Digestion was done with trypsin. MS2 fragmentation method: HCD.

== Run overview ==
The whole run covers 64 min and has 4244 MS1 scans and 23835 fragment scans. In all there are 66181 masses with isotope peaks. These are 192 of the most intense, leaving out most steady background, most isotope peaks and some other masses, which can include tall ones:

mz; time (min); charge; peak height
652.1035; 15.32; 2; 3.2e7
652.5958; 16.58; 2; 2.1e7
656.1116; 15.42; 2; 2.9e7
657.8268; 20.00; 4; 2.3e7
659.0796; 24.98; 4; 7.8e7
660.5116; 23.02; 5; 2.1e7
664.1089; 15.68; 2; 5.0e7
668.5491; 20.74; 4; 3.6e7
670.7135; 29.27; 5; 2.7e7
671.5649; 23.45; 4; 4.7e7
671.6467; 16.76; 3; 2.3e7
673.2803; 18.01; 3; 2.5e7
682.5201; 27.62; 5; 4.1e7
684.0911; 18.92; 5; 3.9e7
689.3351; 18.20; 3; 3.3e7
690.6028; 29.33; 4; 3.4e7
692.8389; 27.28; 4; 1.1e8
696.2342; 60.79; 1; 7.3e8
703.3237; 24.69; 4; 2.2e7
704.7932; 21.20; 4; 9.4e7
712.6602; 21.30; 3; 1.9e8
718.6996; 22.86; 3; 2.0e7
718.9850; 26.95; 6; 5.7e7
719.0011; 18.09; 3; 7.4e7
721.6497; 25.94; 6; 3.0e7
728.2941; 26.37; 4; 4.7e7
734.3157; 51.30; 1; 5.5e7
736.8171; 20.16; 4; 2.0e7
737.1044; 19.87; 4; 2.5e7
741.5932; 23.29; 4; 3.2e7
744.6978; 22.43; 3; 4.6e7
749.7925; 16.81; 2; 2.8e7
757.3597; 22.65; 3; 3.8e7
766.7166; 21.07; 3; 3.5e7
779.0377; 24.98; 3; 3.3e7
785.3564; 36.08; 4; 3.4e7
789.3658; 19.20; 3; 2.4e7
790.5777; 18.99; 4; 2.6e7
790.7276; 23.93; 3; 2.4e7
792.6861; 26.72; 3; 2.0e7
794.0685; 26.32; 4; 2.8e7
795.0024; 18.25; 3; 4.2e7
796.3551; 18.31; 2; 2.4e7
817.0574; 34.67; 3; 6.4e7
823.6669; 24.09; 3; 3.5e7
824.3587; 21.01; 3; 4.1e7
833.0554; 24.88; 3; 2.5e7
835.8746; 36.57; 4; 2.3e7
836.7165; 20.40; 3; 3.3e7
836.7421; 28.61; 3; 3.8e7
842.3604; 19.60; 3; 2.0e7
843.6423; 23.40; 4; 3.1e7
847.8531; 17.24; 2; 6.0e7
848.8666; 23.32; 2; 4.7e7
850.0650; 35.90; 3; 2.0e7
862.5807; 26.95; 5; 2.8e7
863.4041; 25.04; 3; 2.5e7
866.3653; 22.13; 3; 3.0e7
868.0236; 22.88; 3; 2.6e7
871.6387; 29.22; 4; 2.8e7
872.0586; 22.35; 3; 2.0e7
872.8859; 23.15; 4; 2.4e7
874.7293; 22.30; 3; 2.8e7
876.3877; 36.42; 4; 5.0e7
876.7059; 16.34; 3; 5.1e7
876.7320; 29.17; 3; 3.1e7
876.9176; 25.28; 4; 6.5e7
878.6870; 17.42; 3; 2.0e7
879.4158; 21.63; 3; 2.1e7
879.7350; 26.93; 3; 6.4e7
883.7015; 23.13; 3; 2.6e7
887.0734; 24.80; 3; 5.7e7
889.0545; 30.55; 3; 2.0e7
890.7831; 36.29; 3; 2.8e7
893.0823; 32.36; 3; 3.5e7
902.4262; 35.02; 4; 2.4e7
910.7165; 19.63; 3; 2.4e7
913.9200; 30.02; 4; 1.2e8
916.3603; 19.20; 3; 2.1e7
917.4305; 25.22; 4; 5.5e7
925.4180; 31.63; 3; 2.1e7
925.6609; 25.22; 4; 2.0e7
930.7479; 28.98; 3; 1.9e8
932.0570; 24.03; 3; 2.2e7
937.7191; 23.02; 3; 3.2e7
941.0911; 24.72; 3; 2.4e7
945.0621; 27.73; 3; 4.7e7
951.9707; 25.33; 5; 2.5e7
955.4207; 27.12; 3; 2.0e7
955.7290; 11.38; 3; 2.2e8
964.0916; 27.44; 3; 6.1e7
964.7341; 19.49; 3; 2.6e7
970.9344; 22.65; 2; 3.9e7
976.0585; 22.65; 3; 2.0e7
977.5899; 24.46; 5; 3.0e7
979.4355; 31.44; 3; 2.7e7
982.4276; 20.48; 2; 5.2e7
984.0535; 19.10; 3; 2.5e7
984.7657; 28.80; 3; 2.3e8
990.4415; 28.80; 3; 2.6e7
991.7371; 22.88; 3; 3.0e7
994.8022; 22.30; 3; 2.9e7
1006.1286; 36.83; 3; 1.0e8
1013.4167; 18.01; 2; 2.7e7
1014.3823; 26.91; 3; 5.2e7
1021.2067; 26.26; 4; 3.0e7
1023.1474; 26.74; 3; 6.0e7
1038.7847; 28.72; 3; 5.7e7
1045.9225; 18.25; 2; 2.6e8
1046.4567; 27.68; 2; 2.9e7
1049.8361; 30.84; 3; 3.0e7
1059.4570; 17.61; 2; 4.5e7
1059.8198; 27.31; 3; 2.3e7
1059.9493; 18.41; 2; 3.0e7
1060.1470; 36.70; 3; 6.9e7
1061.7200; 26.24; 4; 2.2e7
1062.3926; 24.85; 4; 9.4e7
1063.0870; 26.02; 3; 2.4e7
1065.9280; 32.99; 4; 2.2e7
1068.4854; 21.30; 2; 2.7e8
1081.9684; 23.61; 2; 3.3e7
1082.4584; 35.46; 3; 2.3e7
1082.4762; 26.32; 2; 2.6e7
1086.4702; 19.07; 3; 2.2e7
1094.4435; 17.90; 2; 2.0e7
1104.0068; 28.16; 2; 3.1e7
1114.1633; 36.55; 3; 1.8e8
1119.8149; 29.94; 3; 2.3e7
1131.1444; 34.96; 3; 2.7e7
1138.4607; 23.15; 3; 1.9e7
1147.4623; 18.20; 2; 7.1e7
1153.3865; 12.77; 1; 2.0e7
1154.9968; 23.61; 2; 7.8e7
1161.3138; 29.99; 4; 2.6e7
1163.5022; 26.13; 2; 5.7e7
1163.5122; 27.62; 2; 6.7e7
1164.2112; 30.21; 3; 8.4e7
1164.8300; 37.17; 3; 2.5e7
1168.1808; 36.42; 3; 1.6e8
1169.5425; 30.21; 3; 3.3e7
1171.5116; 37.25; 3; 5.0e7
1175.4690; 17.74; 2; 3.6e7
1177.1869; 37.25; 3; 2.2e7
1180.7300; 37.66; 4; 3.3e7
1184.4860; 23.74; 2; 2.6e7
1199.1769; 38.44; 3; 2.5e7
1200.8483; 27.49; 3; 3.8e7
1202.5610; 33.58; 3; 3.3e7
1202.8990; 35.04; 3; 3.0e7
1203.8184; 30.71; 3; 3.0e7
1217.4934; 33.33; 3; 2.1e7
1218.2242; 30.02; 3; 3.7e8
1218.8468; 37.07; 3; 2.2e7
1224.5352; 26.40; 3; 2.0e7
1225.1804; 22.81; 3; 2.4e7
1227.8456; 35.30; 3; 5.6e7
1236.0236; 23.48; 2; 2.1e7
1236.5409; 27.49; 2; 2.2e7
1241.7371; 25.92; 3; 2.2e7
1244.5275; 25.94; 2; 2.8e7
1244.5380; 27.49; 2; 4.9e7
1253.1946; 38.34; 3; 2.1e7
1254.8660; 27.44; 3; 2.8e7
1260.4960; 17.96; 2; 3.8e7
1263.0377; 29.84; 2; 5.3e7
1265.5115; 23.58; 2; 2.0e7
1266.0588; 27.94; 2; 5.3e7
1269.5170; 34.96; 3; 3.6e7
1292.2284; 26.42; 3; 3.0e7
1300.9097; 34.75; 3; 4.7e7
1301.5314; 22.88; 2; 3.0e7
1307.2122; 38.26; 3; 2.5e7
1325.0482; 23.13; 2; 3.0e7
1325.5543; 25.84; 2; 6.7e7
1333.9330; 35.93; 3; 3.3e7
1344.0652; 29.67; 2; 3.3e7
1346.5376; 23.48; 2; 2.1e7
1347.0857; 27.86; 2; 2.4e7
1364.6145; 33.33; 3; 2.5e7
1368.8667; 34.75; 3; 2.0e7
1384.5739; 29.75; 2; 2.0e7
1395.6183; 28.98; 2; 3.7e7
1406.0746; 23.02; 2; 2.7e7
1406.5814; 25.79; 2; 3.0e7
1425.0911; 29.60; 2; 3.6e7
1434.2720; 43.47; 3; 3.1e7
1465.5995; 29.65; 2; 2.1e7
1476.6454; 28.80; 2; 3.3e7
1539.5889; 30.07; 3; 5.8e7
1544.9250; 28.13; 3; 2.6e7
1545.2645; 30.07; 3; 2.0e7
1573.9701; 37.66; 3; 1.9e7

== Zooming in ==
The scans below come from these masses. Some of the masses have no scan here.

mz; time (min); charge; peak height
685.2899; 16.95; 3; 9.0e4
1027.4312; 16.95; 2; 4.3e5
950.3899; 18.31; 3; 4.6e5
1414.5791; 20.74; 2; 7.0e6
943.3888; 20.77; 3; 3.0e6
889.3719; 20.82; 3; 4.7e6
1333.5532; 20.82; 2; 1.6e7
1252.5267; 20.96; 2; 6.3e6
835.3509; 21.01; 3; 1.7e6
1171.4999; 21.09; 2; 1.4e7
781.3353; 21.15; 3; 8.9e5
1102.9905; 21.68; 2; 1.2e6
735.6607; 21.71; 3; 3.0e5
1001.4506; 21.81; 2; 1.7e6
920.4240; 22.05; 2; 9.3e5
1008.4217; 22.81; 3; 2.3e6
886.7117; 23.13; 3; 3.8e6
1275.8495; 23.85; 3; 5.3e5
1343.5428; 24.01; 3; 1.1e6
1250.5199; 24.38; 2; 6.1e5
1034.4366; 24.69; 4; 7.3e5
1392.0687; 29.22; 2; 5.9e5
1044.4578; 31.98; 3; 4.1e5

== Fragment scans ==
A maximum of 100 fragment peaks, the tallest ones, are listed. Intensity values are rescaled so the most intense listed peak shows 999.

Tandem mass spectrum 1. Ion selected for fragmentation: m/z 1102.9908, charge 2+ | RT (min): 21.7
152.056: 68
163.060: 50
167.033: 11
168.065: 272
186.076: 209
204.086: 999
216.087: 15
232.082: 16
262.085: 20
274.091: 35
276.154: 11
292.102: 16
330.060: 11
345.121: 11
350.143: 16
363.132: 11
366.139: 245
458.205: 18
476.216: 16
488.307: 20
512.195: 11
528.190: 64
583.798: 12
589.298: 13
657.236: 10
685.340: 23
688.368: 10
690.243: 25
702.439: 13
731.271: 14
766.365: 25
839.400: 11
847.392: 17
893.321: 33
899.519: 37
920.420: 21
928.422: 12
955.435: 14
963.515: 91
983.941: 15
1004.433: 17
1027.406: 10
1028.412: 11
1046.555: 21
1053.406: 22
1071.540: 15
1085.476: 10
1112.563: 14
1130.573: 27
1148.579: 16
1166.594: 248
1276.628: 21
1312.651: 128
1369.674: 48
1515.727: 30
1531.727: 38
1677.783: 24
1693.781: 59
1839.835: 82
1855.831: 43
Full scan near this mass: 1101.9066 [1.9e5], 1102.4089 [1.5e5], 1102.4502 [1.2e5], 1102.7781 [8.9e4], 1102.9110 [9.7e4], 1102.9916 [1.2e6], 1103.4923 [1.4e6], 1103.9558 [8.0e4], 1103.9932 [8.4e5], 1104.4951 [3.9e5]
Proposed peptide: NM[+15.9949]TLLVEK with an N-glycan of about 1241 Da, composition not settled
How sure: very likely, 90%
Runners-up: none in contention
Annotated peaks: oxonium HexNAc-2H2O = 168.065 | oxonium HexNAc-H2O = 186.076 | oxonium HexNAc = 204.086 | b2 = 262.085 | y2 = 276.154 | b3-H2O = 345.121 | b3 = 363.132 | oxonium HexHexNAc = 366.139 | b4-H2O = 458.205 | b4 = 476.216 | y4 = 488.307 | oxonium HexHexNAcFuc = 512.195 | oxonium Hex2HexNAc = 528.190 | Y1++ = 583.798 | b5 = 589.298 | Y2++ = 685.340 | b6 = 688.368 | y6 = 702.439 | Y3++ = 766.365 | Y4++ = 847.392 | Y5++ = 928.422 | Y0 = 963.515 | Y1 = 1166.594 | Y1+Fuc = 1312.651 | Y2 = 1369.674 | Y2+Fuc = 1515.727 | Y3 = 1531.727 | Y4 = 1693.781 | Y5 = 1855.831

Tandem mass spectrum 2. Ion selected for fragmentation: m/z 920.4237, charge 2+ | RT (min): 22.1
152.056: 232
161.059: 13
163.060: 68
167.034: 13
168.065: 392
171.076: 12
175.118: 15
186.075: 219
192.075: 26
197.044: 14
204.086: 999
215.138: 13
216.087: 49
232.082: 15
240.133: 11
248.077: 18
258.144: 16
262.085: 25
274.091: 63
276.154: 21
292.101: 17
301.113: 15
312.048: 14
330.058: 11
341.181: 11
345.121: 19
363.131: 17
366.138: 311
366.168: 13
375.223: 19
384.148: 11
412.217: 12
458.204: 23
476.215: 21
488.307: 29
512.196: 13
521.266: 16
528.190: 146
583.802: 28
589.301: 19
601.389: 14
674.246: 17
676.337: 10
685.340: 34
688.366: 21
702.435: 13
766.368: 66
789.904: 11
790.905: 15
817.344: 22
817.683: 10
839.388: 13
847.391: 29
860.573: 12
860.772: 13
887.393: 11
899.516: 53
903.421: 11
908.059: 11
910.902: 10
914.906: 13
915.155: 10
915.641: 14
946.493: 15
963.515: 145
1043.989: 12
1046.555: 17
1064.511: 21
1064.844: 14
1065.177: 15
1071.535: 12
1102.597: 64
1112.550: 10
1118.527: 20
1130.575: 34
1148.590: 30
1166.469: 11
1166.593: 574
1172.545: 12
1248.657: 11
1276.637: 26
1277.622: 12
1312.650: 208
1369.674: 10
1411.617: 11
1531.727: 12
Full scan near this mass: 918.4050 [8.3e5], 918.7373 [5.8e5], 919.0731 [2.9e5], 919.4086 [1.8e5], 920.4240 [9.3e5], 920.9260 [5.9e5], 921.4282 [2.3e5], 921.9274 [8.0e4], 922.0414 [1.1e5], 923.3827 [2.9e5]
Proposed peptide: NM[+15.9949]TLLVEK carrying about 876 Da of N-glycan of unsettled composition
How sure: very likely, 90%
Runners-up: none in contention
Annotated peaks: oxonium HexNAc-2H2O = 168.065 | oxonium HexNAc-H2O = 186.075 | oxonium HexNAc = 204.086 | int. TL = 215.138 | y2-H2O = 258.144 | b2 = 262.085 | y2 = 276.154 | b3-H2O = 345.121 | b3 = 363.131 | oxonium HexHexNAc = 366.138 | y3 = 375.223 | b4-CH4SO = 412.217 | b4-H2O = 458.204 | b4 = 476.215 | y4 = 488.307 | oxonium HexHexNAcFuc = 512.196 | oxonium Hex2HexNAc = 528.190 | Y1++ = 583.802 | b5 = 589.301 | y5 = 601.389 | Y2++ = 685.340 | b6 = 688.366 | y6 = 702.435 | Y3++ = 766.368 | Y4++ = 847.391 | Y0 = 963.515 | Y1 = 1166.593 | Y1+Fuc = 1312.650 | Y2 = 1369.674 | Y3 = 1531.727

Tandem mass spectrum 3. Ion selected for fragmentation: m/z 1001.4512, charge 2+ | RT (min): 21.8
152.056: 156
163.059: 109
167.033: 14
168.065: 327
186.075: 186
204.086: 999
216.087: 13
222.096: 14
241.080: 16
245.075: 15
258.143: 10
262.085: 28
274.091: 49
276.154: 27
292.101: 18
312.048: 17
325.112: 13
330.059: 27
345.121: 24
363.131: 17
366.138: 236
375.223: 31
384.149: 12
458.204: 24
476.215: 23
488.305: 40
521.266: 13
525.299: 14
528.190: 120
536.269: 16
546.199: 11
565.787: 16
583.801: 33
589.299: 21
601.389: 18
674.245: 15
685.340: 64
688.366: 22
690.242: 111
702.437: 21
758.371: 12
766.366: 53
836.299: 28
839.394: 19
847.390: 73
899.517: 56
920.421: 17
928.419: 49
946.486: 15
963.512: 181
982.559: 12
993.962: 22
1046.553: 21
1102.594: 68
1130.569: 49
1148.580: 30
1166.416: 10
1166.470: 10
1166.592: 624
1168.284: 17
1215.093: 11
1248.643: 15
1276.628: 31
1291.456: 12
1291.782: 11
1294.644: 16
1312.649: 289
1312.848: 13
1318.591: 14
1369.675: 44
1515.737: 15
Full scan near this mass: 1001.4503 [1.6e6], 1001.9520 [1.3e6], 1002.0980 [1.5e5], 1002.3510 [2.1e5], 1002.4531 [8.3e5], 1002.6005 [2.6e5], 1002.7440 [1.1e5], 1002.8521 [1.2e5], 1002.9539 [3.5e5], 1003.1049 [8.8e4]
Proposed peptide: NM[+15.9949]TLLVEK plus an N-glycan near 1038 Da; its composition is open
How sure: very likely, 90%
Runners-up: none in contention
Annotated peaks: oxonium HexNAc-2H2O = 168.065 | oxonium HexNAc-H2O = 186.075 | oxonium HexNAc = 204.086 | y2-H2O = 258.143 | b2 = 262.085 | y2 = 276.154 | b3-H2O = 345.121 | b3 = 363.131 | oxonium HexHexNAc = 366.138 | y3 = 375.223 | b4-H2O = 458.204 | b4 = 476.215 | y4 = 488.305 | b5-CH4SO = 525.299 | oxonium Hex2HexNAc = 528.190 | Y1++ = 583.801 | b5 = 589.299 | y5 = 601.389 | Y2++ = 685.340 | b6 = 688.366 | y6 = 702.437 | Y2+Fuc++ = 758.371 | Y3++ = 766.366 | Y4++ = 847.390 | Y5++ = 928.419 | Y0 = 963.512 | Y1 = 1166.592 | Y1+Fuc = 1312.649 | Y2 = 1369.675 | Y2+Fuc = 1515.737

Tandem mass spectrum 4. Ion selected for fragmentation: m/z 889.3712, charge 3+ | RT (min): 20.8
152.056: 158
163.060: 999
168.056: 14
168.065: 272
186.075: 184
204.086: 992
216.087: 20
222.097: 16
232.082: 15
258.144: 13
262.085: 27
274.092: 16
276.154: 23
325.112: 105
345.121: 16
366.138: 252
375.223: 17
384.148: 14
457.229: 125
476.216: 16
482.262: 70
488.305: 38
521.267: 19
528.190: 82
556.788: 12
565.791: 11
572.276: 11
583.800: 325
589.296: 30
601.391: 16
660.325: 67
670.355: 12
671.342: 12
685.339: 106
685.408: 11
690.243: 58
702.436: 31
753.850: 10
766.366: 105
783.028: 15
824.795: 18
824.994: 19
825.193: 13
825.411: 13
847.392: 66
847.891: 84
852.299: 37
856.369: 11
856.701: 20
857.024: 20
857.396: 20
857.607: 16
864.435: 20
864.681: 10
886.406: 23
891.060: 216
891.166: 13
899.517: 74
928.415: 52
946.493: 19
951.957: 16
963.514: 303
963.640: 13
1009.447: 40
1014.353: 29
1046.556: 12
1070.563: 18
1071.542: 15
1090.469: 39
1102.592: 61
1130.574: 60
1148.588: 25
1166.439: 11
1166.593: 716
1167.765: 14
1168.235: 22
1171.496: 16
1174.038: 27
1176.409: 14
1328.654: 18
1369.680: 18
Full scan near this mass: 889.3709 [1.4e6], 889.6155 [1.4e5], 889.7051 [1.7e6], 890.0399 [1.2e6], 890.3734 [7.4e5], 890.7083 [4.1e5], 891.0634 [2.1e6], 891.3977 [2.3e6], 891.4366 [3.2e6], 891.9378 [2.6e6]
Proposed peptide: N[+1702.5813]M[+15.9949]TLLVEK
How sure: very likely, 90%
Runners-up: none in contention
Annotated peaks: oxonium HexNAc-2H2O = 168.065 | oxonium HexNAc-H2O = 186.075 | oxonium HexNAc = 204.086 | y2-H2O = 258.144 | b2 = 262.085 | y2 = 276.154 | b3-H2O = 345.121 | oxonium HexHexNAc = 366.138 | y3 = 375.223 | Y2+++ = 457.229 | b4 = 476.216 | Y0++ = 482.262 | y4 = 488.305 | oxonium Hex2HexNAc = 528.190 | b5-NH3 = 572.276 | Y1++ = 583.800 | b5 = 589.296 | y5 = 601.391 | b6-H2O = 670.355 | b6-NH3 = 671.342 | Y2++ = 685.339 | y6-NH3 = 685.408 | y6 = 702.436 | Y3++ = 766.366 | Y4++ = 847.392 | Y4++ iso1 = 847.891 | Y5++ = 928.415 | Y0 = 963.514 | Y1 = 1166.593 | Y2 = 1369.680

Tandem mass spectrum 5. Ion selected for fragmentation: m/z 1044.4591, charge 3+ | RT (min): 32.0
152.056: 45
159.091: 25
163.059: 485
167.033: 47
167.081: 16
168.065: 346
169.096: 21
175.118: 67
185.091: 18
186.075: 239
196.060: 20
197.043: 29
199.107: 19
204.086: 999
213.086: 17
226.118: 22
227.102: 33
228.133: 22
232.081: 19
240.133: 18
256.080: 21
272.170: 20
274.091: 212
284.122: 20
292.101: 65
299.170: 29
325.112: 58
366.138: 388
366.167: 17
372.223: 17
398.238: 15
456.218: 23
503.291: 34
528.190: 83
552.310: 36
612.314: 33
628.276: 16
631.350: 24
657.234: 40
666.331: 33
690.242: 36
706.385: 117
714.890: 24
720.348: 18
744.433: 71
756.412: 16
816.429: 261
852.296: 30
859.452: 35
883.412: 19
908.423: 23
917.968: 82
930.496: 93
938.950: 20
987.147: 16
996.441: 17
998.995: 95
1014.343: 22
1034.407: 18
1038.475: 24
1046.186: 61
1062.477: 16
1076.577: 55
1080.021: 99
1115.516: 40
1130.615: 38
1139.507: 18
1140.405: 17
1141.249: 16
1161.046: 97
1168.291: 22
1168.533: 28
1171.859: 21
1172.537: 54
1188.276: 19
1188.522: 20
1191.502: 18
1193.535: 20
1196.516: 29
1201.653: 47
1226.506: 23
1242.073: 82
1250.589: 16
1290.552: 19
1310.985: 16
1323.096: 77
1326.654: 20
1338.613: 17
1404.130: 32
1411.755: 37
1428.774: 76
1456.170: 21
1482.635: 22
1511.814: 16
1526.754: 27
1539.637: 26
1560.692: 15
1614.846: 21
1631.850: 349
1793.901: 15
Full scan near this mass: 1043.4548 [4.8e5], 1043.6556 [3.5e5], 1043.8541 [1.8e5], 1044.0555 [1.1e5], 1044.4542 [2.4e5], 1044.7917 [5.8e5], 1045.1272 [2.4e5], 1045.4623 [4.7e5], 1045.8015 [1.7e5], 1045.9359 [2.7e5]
Proposed peptide: LNASIADLQSQLR with an N-glycan of about 1703 Da, composition not settled
How sure: very likely, 90%
Runners-up: none in contention
Annotated peaks: oxonium HexNAc-2H2O = 168.065 | y1 = 175.118 | oxonium HexNAc-H2O = 186.075 | oxonium HexNAc = 204.086 | b2 = 228.133 | b3 = 299.170 | oxonium HexHexNAc = 366.138 | y4 = 503.291 | oxonium Hex2HexNAc = 528.190 | b6-H2O = 552.310 | Y2+++ = 612.314 | y5 = 631.350 | Y3+++ = 666.331 | Y0++ = 714.890 | Y4+++ = 720.348 | y6 = 744.433 | Y1++ = 816.429 | y7 = 859.452 | Y2++ = 917.968 | y8 = 930.496 | Y3++ = 998.995 | Y4++ = 1080.021 | y10 = 1130.615 | Y5++ = 1161.046 | y11 = 1201.653 | Y0 = 1428.774 | Y1 = 1631.850

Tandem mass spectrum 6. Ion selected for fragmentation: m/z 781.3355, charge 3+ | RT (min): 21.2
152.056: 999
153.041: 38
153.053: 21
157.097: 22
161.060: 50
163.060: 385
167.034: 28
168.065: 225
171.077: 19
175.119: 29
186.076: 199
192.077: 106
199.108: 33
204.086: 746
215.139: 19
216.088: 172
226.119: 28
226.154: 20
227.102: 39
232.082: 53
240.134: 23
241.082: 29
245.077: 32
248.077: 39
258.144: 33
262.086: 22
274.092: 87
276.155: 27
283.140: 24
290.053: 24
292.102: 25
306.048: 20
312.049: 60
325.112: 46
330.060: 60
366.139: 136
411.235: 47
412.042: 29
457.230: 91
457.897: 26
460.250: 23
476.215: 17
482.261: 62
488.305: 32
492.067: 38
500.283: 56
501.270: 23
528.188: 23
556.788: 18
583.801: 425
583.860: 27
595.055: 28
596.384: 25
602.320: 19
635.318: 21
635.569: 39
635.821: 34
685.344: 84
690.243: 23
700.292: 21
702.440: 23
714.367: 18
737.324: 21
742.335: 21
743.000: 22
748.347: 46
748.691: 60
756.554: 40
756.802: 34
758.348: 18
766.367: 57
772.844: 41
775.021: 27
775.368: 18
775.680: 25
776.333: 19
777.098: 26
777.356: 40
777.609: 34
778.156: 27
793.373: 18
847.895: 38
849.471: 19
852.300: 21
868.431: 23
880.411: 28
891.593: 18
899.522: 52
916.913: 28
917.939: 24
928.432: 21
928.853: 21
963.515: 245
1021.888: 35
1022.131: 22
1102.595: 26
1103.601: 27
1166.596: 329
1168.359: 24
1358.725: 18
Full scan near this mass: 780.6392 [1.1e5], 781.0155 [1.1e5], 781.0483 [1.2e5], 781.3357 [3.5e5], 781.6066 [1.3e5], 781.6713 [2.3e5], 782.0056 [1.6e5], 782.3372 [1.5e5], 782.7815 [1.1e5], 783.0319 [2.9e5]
Proposed peptide: NM[+15.9949]TLLVEK, glycosylated (about 1378 Da of glycan, composition uncertain)
How sure: very likely, 90%
Runners-up: none in contention
Annotated peaks: oxonium HexNAc-2H2O = 168.065 | oxonium HexNAc-H2O = 186.076 | oxonium HexNAc = 204.086 | int. TL = 215.139 | y2-H2O = 258.144 | b2 = 262.086 | y2 = 276.155 | oxonium HexHexNAc = 366.139 | Y2+++ = 457.230 | b4 = 476.215 | Y0++ = 482.261 | y4 = 488.305 | oxonium Hex2HexNAc = 528.188 | Y1++ = 583.801 | Y2++ = 685.344 | y6 = 702.440 | Y3++ = 766.367 | y7 = 849.471 | Y0 = 963.515 | Y1 = 1166.596

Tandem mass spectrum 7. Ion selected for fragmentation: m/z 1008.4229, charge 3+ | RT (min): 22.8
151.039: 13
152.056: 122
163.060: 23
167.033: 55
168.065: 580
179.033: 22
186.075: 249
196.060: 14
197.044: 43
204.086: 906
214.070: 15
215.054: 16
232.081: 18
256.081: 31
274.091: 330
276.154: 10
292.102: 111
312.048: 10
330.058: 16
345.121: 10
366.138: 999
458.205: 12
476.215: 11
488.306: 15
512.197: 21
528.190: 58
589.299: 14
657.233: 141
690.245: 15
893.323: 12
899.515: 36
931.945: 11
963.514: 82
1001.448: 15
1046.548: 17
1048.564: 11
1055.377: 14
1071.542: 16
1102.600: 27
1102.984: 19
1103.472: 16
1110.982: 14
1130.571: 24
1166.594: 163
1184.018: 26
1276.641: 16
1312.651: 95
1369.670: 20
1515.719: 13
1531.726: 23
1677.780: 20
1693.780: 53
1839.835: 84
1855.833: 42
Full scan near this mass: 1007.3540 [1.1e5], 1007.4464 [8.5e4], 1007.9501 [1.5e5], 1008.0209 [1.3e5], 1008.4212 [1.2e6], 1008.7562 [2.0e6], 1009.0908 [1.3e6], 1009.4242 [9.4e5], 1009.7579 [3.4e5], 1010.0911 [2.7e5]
Proposed peptide: N[+2059.7349]M[+15.9949]TLLVEK
How sure: very likely, 90%
Runners-up: none in contention
Annotated peaks: oxonium HexNAc-2H2O = 168.065 | oxonium HexNAc-H2O = 186.075 | oxonium HexNAc = 204.086 | oxonium NeuAc-H2O = 274.091 | y2 = 276.154 | oxonium NeuAc = 292.102 | b3-H2O = 345.121 | oxonium HexHexNAc = 366.138 | b4-H2O = 458.205 | b4 = 476.215 | y4 = 488.306 | oxonium HexHexNAcFuc = 512.197 | oxonium Hex2HexNAc = 528.190 | b5 = 589.299 | oxonium HexHexNAcNeuAc = 657.233 | Y0 = 963.514 | Y1 = 1166.594 | Y1+Fuc = 1312.651 | Y2 = 1369.670 | Y2+Fuc = 1515.719 | Y3 = 1531.726 | Y4 = 1693.780 | Y5 = 1855.833

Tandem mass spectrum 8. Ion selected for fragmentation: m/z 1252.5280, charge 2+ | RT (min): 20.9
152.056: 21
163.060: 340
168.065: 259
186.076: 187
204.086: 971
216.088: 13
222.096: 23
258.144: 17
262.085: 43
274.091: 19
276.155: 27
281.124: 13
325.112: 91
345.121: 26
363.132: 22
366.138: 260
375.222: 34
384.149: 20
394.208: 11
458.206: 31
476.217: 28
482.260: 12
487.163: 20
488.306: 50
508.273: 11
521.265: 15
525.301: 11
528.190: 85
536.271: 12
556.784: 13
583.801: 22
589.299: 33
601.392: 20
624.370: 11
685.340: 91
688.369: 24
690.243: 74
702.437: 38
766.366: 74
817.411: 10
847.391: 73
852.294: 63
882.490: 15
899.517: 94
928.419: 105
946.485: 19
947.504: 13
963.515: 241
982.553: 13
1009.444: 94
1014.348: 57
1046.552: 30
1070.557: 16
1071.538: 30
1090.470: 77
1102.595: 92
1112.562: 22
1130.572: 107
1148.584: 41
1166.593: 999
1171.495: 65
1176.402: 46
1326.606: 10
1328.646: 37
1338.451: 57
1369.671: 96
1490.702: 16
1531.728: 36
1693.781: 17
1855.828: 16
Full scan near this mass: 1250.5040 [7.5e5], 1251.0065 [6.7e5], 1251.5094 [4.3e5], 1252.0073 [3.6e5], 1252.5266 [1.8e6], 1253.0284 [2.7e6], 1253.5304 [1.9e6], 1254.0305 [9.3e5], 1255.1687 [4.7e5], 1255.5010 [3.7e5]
Proposed peptide: N[+1540.5285]M[+15.9949]TLLVEK
How sure: very likely, 90%
Runners-up: none in contention
Annotated peaks: oxonium HexNAc-2H2O = 168.065 | oxonium HexNAc-H2O = 186.076 | oxonium HexNAc = 204.086 | y2-H2O = 258.144 | b2 = 262.085 | y2 = 276.155 | b3-H2O = 345.121 | b3 = 363.132 | oxonium HexHexNAc = 366.138 | y3 = 375.222 | b4-H2O = 458.206 | b4 = 476.217 | Y0++ = 482.260 | y4 = 488.306 | b5-CH4SO = 525.301 | oxonium Hex2HexNAc = 528.190 | Y1++ = 583.801 | b5 = 589.299 | y5 = 601.392 | b6-CH4SO = 624.370 | Y2++ = 685.340 | b6 = 688.369 | y6 = 702.437 | Y3++ = 766.366 | b7 = 817.411 | Y4++ = 847.391 | Y5++ = 928.419 | Y0 = 963.515 | Y1 = 1166.593 | Y2 = 1369.671 | Y3 = 1531.728 | Y4 = 1693.781 | Y5 = 1855.828

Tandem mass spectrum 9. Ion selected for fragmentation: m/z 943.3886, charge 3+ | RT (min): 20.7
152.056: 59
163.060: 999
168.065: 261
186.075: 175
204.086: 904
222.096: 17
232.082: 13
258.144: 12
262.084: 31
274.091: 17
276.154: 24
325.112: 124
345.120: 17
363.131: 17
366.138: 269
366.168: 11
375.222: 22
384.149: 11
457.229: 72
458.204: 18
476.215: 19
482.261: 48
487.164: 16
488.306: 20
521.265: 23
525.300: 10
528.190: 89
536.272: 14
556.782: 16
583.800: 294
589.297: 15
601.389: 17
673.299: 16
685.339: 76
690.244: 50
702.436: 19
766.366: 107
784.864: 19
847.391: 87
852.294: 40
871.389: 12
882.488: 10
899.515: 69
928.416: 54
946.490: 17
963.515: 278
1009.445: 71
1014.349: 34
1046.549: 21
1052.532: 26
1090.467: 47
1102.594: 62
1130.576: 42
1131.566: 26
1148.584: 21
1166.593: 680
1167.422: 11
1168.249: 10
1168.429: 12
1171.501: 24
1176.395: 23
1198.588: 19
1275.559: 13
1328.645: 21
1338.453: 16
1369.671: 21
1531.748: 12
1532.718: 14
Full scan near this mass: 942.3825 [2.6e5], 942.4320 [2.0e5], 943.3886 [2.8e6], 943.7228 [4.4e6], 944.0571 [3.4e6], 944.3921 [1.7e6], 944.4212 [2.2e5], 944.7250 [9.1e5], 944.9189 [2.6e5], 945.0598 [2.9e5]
Proposed peptide: N[+1864.6342]M[+15.9949]TLLVEK
How sure: very likely, 90%
Runners-up: none in contention
Annotated peaks: oxonium HexNAc-2H2O = 168.065 | oxonium HexNAc-H2O = 186.075 | oxonium HexNAc = 204.086 | y2-H2O = 258.144 | b2 = 262.084 | y2 = 276.154 | b3-H2O = 345.120 | b3 = 363.131 | oxonium HexHexNAc = 366.138 | y3 = 375.222 | Y2+++ = 457.229 | b4-H2O = 458.204 | b4 = 476.215 | Y0++ = 482.261 | y4 = 488.306 | b5-CH4SO = 525.300 | oxonium Hex2HexNAc = 528.190 | Y1++ = 583.800 | b5 = 589.297 | y5 = 601.389 | Y2++ = 685.339 | y6 = 702.436 | Y3++ = 766.366 | Y4++ = 847.391 | Y5++ = 928.416 | Y0 = 963.515 | Y1 = 1166.593 | Y2 = 1369.671

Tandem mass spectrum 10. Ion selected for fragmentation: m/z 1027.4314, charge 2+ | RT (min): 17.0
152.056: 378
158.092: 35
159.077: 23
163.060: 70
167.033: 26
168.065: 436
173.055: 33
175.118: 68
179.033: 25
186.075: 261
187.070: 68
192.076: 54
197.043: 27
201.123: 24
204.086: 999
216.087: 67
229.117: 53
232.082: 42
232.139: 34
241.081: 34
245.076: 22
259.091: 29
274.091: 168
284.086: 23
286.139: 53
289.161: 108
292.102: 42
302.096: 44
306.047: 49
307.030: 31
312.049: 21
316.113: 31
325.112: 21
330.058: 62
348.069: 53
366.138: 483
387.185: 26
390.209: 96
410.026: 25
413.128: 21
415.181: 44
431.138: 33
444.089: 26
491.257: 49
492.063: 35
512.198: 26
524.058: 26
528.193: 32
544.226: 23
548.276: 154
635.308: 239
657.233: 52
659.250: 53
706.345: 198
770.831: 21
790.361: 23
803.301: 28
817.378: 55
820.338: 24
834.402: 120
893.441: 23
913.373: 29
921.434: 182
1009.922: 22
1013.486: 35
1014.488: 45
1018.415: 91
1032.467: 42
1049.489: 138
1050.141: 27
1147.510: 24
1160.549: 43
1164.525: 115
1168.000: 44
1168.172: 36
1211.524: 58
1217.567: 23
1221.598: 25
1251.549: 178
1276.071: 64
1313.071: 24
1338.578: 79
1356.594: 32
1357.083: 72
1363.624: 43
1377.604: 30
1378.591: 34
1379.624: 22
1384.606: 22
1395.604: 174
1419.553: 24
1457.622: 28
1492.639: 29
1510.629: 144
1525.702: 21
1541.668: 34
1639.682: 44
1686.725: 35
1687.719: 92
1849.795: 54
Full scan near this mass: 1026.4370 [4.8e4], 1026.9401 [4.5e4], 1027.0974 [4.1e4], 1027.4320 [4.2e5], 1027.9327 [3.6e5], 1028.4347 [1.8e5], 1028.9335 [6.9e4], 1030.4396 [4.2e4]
Proposed peptide: LDGEEDGSSDQSQASGTTGGR
How sure: near certain, 99%
Runners-up: none in contention
Annotated peaks: y1-NH3 = 158.092 | y1 = 175.118 | a2 = 201.123 | b2 = 229.117 | y2 = 232.139 | int. DGE-H2O = 284.086 | b3 = 286.139 | y3 = 289.161 | int. DGE = 302.096 | int. GEE = 316.113 | a4 = 387.185 | y4 = 390.209 | b4 = 415.181 | int. DGEE = 431.138 | y5 = 491.257 | b5 = 544.226 | y6 = 548.276 | y7 = 635.308 | b6 = 659.250 | y8 = 706.345 | b8 = 803.301 | y9-NH3 = 817.378 | y17++ = 820.338 | y9 = 834.402 | y19++ = 913.373 | y10 = 921.434 | parent-H2O++ = 1018.415 | y11-NH3 = 1032.467 | y11 = 1049.489 | y12 = 1164.525 | y13 = 1251.549 | y14 = 1338.578 | y15-H2O = 1377.604 | y15 = 1395.604 | b14 = 1419.553 | y16 = 1510.629 | y17 = 1639.682

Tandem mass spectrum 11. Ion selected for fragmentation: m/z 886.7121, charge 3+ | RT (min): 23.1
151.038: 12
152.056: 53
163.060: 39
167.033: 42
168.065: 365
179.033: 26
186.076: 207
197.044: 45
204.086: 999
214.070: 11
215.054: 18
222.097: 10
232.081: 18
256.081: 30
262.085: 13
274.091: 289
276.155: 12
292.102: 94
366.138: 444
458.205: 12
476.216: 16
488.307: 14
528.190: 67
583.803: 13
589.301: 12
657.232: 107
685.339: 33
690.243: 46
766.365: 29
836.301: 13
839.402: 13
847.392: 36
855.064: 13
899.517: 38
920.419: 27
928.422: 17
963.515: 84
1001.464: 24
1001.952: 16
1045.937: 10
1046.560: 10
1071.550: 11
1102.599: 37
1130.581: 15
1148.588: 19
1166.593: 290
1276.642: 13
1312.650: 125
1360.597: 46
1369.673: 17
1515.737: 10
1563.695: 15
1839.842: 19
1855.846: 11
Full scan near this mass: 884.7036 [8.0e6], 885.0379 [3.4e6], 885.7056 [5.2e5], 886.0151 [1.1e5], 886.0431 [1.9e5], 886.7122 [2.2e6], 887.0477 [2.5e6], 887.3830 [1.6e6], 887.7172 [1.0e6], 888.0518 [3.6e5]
Proposed peptide: N[+1694.6027]M[+15.9949]TLLVEK
How sure: very likely, 90%
Runners-up: none in contention
Annotated peaks: oxonium HexNAc-2H2O = 168.065 | oxonium HexNAc-H2O = 186.076 | oxonium HexNAc = 204.086 | b2 = 262.085 | oxonium NeuAc-H2O = 274.091 | y2 = 276.155 | oxonium NeuAc = 292.102 | oxonium HexHexNAc = 366.138 | b4-H2O = 458.205 | b4 = 476.216 | y4 = 488.307 | oxonium Hex2HexNAc = 528.190 | Y1++ = 583.803 | b5 = 589.301 | oxonium HexHexNAcNeuAc = 657.232 | Y2++ = 685.339 | Y3++ = 766.365 | Y4++ = 847.392 | Y5++ = 928.422 | Y0 = 963.515 | Y1 = 1166.593 | Y1+Fuc = 1312.650 | Y2 = 1369.673 | Y2+Fuc = 1515.737 | Y5 = 1855.846

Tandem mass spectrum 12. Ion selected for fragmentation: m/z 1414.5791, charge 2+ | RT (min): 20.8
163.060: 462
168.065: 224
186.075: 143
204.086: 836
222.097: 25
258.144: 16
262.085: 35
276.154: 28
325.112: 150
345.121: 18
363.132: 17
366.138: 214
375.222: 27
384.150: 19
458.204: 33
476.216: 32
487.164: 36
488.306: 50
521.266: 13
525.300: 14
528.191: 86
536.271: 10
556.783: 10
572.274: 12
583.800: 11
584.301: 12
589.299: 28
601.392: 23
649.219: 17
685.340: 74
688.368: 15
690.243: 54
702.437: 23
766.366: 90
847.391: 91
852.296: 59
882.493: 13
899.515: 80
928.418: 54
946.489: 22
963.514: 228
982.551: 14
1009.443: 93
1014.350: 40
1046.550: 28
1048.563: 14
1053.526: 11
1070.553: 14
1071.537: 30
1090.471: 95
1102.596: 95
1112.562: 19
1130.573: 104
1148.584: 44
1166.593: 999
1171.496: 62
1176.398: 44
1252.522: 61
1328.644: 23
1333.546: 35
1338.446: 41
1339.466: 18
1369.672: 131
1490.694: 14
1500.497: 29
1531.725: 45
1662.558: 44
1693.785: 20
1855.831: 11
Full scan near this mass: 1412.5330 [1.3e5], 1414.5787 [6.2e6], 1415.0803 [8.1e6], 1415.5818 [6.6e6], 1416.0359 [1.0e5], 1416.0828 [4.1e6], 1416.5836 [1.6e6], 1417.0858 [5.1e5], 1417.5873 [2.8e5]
Proposed peptide: N[+1864.6342]M[+15.9949]TLLVEK
How sure: very likely, 90%
Runners-up: none in contention
Annotated peaks: oxonium HexNAc-2H2O = 168.065 | oxonium HexNAc-H2O = 186.075 | oxonium HexNAc = 204.086 | y2-H2O = 258.144 | b2 = 262.085 | y2 = 276.154 | b3-H2O = 345.121 | b3 = 363.132 | oxonium HexHexNAc = 366.138 | y3 = 375.222 | b4-H2O = 458.204 | b4 = 476.216 | y4 = 488.306 | b5-CH4SO = 525.300 | oxonium Hex2HexNAc = 528.191 | b5-NH3 = 572.274 | Y1++ = 583.800 | Y1++ iso1 = 584.301 | b5 = 589.299 | y5 = 601.392 | Y2++ = 685.340 | b6 = 688.368 | y6 = 702.437 | Y3++ = 766.366 | Y4++ = 847.391 | Y5++ = 928.418 | Y0 = 963.514 | Y1 = 1166.593 | Y2 = 1369.672 | Y3 = 1531.725 | Y4 = 1693.785 | Y5 = 1855.831

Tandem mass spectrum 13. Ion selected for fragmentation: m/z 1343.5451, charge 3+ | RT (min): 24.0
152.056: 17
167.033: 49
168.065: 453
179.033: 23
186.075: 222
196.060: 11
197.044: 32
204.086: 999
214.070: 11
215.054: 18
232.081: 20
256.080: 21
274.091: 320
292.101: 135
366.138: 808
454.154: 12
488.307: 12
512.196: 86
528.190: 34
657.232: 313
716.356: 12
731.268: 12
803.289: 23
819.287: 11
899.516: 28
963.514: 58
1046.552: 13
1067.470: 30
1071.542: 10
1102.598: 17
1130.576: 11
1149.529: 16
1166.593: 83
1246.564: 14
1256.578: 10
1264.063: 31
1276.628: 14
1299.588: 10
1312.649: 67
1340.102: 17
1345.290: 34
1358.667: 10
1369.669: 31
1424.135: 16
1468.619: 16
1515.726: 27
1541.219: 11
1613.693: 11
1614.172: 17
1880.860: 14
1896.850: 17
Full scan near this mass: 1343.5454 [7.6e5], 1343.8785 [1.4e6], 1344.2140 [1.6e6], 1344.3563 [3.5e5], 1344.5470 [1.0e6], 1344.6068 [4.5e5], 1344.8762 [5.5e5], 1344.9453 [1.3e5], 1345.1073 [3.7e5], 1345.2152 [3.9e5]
Proposed peptide: unknown

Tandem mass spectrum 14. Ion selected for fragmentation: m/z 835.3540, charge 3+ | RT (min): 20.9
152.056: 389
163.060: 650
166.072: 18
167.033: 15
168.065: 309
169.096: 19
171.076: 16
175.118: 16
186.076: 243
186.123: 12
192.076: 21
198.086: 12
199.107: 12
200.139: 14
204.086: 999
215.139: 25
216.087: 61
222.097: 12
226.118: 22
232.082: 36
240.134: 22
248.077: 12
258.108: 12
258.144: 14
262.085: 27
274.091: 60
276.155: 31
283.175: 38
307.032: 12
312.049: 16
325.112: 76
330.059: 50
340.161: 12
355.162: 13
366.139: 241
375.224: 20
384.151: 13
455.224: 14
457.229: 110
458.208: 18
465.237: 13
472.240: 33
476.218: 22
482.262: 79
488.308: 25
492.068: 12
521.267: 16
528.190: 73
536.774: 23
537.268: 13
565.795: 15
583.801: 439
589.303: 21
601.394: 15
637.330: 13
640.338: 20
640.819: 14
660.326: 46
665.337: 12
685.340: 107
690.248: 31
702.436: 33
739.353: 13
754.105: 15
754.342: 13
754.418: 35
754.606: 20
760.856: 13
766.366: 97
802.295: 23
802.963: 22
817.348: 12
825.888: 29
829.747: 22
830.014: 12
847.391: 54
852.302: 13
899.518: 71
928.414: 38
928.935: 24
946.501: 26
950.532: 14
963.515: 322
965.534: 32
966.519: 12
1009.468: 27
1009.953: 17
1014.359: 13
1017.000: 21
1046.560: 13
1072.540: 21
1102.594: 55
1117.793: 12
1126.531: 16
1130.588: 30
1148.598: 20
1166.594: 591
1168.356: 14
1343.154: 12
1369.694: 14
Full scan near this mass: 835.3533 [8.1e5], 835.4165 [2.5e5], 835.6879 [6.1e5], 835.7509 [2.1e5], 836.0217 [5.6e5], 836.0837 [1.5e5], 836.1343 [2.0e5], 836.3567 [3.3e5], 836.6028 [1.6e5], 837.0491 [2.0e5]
Proposed peptide: NM[+15.9949]TLLVEK plus an N-glycan near 1541 Da; its composition is open
How sure: very likely, 90%
Runners-up: none in contention
Annotated peaks: oxonium HexNAc-2H2O = 168.065 | oxonium HexNAc-H2O = 186.076 | b2-CH4SO = 198.086 | oxonium HexNAc = 204.086 | int. TL = 215.139 | y2-H2O = 258.144 | b2 = 262.085 | y2 = 276.155 | oxonium HexHexNAc = 366.139 | y3 = 375.224 | Y2+++ = 457.229 | b4-H2O = 458.208 | b4 = 476.218 | Y0++ = 482.262 | y4 = 488.308 | oxonium Hex2HexNAc = 528.190 | Y1++ = 583.801 | b5 = 589.303 | y5 = 601.394 | Y2++ = 685.340 | y6 = 702.436 | Y3++ = 766.366 | Y4++ = 847.391 | Y5++ = 928.414 | Y0 = 963.515 | Y1 = 1166.594 | Y2 = 1369.694

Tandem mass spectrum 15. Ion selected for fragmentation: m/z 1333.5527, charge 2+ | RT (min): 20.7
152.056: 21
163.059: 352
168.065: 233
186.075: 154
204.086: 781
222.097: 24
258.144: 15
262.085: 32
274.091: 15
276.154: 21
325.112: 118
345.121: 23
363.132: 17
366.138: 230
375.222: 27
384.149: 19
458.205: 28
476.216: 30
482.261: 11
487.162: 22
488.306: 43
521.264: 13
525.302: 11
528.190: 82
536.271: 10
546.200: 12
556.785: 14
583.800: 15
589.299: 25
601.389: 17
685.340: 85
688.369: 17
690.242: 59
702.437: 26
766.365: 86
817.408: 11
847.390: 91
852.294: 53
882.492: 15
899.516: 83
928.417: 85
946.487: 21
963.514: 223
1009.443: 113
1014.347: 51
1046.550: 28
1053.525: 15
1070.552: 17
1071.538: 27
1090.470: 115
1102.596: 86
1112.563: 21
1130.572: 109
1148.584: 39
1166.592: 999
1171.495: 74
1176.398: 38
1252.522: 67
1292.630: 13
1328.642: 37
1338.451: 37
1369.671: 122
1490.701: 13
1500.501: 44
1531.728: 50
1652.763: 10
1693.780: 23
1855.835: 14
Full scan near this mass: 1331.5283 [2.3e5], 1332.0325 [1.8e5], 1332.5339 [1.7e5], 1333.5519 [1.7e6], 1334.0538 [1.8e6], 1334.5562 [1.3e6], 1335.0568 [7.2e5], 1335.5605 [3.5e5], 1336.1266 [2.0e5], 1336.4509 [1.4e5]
Proposed peptide: N[+1702.5813]M[+15.9949]TLLVEK
How sure: very likely, 90%
Runners-up: none in contention
Annotated peaks: oxonium HexNAc-2H2O = 168.065 | oxonium HexNAc-H2O = 186.075 | oxonium HexNAc = 204.086 | y2-H2O = 258.144 | b2 = 262.085 | y2 = 276.154 | b3-H2O = 345.121 | b3 = 363.132 | oxonium HexHexNAc = 366.138 | y3 = 375.222 | b4-H2O = 458.205 | b4 = 476.216 | Y0++ = 482.261 | y4 = 488.306 | b5-CH4SO = 525.302 | oxonium Hex2HexNAc = 528.190 | Y1++ = 583.800 | b5 = 589.299 | y5 = 601.389 | Y2++ = 685.340 | b6 = 688.369 | y6 = 702.437 | Y3++ = 766.365 | b7 = 817.408 | Y4++ = 847.390 | Y5++ = 928.417 | Y0 = 963.514 | Y1 = 1166.592 | Y2 = 1369.671 | Y3 = 1531.728 | Y4 = 1693.780 | Y5 = 1855.835

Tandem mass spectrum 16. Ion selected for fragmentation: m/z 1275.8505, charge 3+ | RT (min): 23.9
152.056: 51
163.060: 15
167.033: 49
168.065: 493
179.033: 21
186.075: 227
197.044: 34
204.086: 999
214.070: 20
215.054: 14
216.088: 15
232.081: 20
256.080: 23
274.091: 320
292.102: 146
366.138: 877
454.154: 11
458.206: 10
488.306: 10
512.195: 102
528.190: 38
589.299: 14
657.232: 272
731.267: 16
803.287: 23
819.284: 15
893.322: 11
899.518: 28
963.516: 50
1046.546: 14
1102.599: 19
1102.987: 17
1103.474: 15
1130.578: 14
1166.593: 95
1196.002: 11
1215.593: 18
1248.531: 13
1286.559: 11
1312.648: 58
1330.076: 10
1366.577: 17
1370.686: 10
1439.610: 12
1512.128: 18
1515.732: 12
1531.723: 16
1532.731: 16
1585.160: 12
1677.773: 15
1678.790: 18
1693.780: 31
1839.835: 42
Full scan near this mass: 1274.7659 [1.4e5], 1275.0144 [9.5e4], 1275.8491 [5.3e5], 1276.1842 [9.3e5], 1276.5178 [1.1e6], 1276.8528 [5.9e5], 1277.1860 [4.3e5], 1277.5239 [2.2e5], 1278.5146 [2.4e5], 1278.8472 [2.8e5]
Proposed peptide: NM[+15.9949]TLLVEK, glycosylated (about 2862 Da of glycan, composition uncertain)
How sure: very likely, 90%
Runners-up: none in contention
Annotated peaks: oxonium HexNAc-2H2O = 168.065 | oxonium HexNAc-H2O = 186.075 | oxonium HexNAc = 204.086 | oxonium NeuAc-H2O = 274.091 | oxonium NeuAc = 292.102 | oxonium HexHexNAc = 366.138 | b4-H2O = 458.206 | y4 = 488.306 | oxonium HexHexNAcFuc = 512.195 | oxonium Hex2HexNAc = 528.190 | b5 = 589.299 | oxonium HexHexNAcNeuAc = 657.232 | Y0 = 963.516 | Y1 = 1166.593 | Y1+Fuc = 1312.648 | Y2+Fuc = 1515.732 | Y3 = 1531.723 | Y3 iso1 = 1532.731 | Y4 = 1693.780

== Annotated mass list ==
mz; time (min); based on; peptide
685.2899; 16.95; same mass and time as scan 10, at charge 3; LDGEEDGSSDQSQASGTTGGR
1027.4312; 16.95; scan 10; LDGEEDGSSDQSQASGTTGGR
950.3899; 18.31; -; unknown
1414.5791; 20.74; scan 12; N[+1864.6342]M[+15.9949]TLLVEK
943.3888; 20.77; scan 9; N[+1864.6342]M[+15.9949]TLLVEK
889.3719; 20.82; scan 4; N[+1702.5813]M[+15.9949]TLLVEK
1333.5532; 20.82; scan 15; N[+1702.5813]M[+15.9949]TLLVEK
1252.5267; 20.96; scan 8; N[+1540.5285]M[+15.9949]TLLVEK
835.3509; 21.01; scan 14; NM[+15.9949]TLLVEK plus an N-glycan near 1541 Da; its composition is open
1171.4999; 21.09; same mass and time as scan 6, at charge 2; NM[+15.9949]TLLVEK, glycosylated (about 1378 Da of glycan, composition uncertain)
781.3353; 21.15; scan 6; NM[+15.9949]TLLVEK carrying about 1378 Da of N-glycan of unsettled composition
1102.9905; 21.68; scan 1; NM[+15.9949]TLLVEK with an N-glycan of about 1241 Da, composition not settled
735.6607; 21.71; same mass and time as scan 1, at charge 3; NM[+15.9949]TLLVEK with an N-glycan of about 1241 Da, composition not settled
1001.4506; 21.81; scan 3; NM[+15.9949]TLLVEK carrying about 1038 Da of N-glycan of unsettled composition
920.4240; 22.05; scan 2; NM[+15.9949]TLLVEK with an N-glycan of about 876 Da, composition not settled
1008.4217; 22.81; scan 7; N[+2059.7349]M[+15.9949]TLLVEK
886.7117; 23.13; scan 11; N[+1694.6027]M[+15.9949]TLLVEK
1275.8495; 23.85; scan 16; NM[+15.9949]TLLVEK, glycosylated (about 2862 Da of glycan, composition uncertain)
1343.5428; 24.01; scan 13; unknown
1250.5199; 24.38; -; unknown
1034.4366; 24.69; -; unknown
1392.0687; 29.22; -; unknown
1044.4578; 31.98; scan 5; LNASIADLQSQLR with an N-glycan of about 1703 Da, composition not settled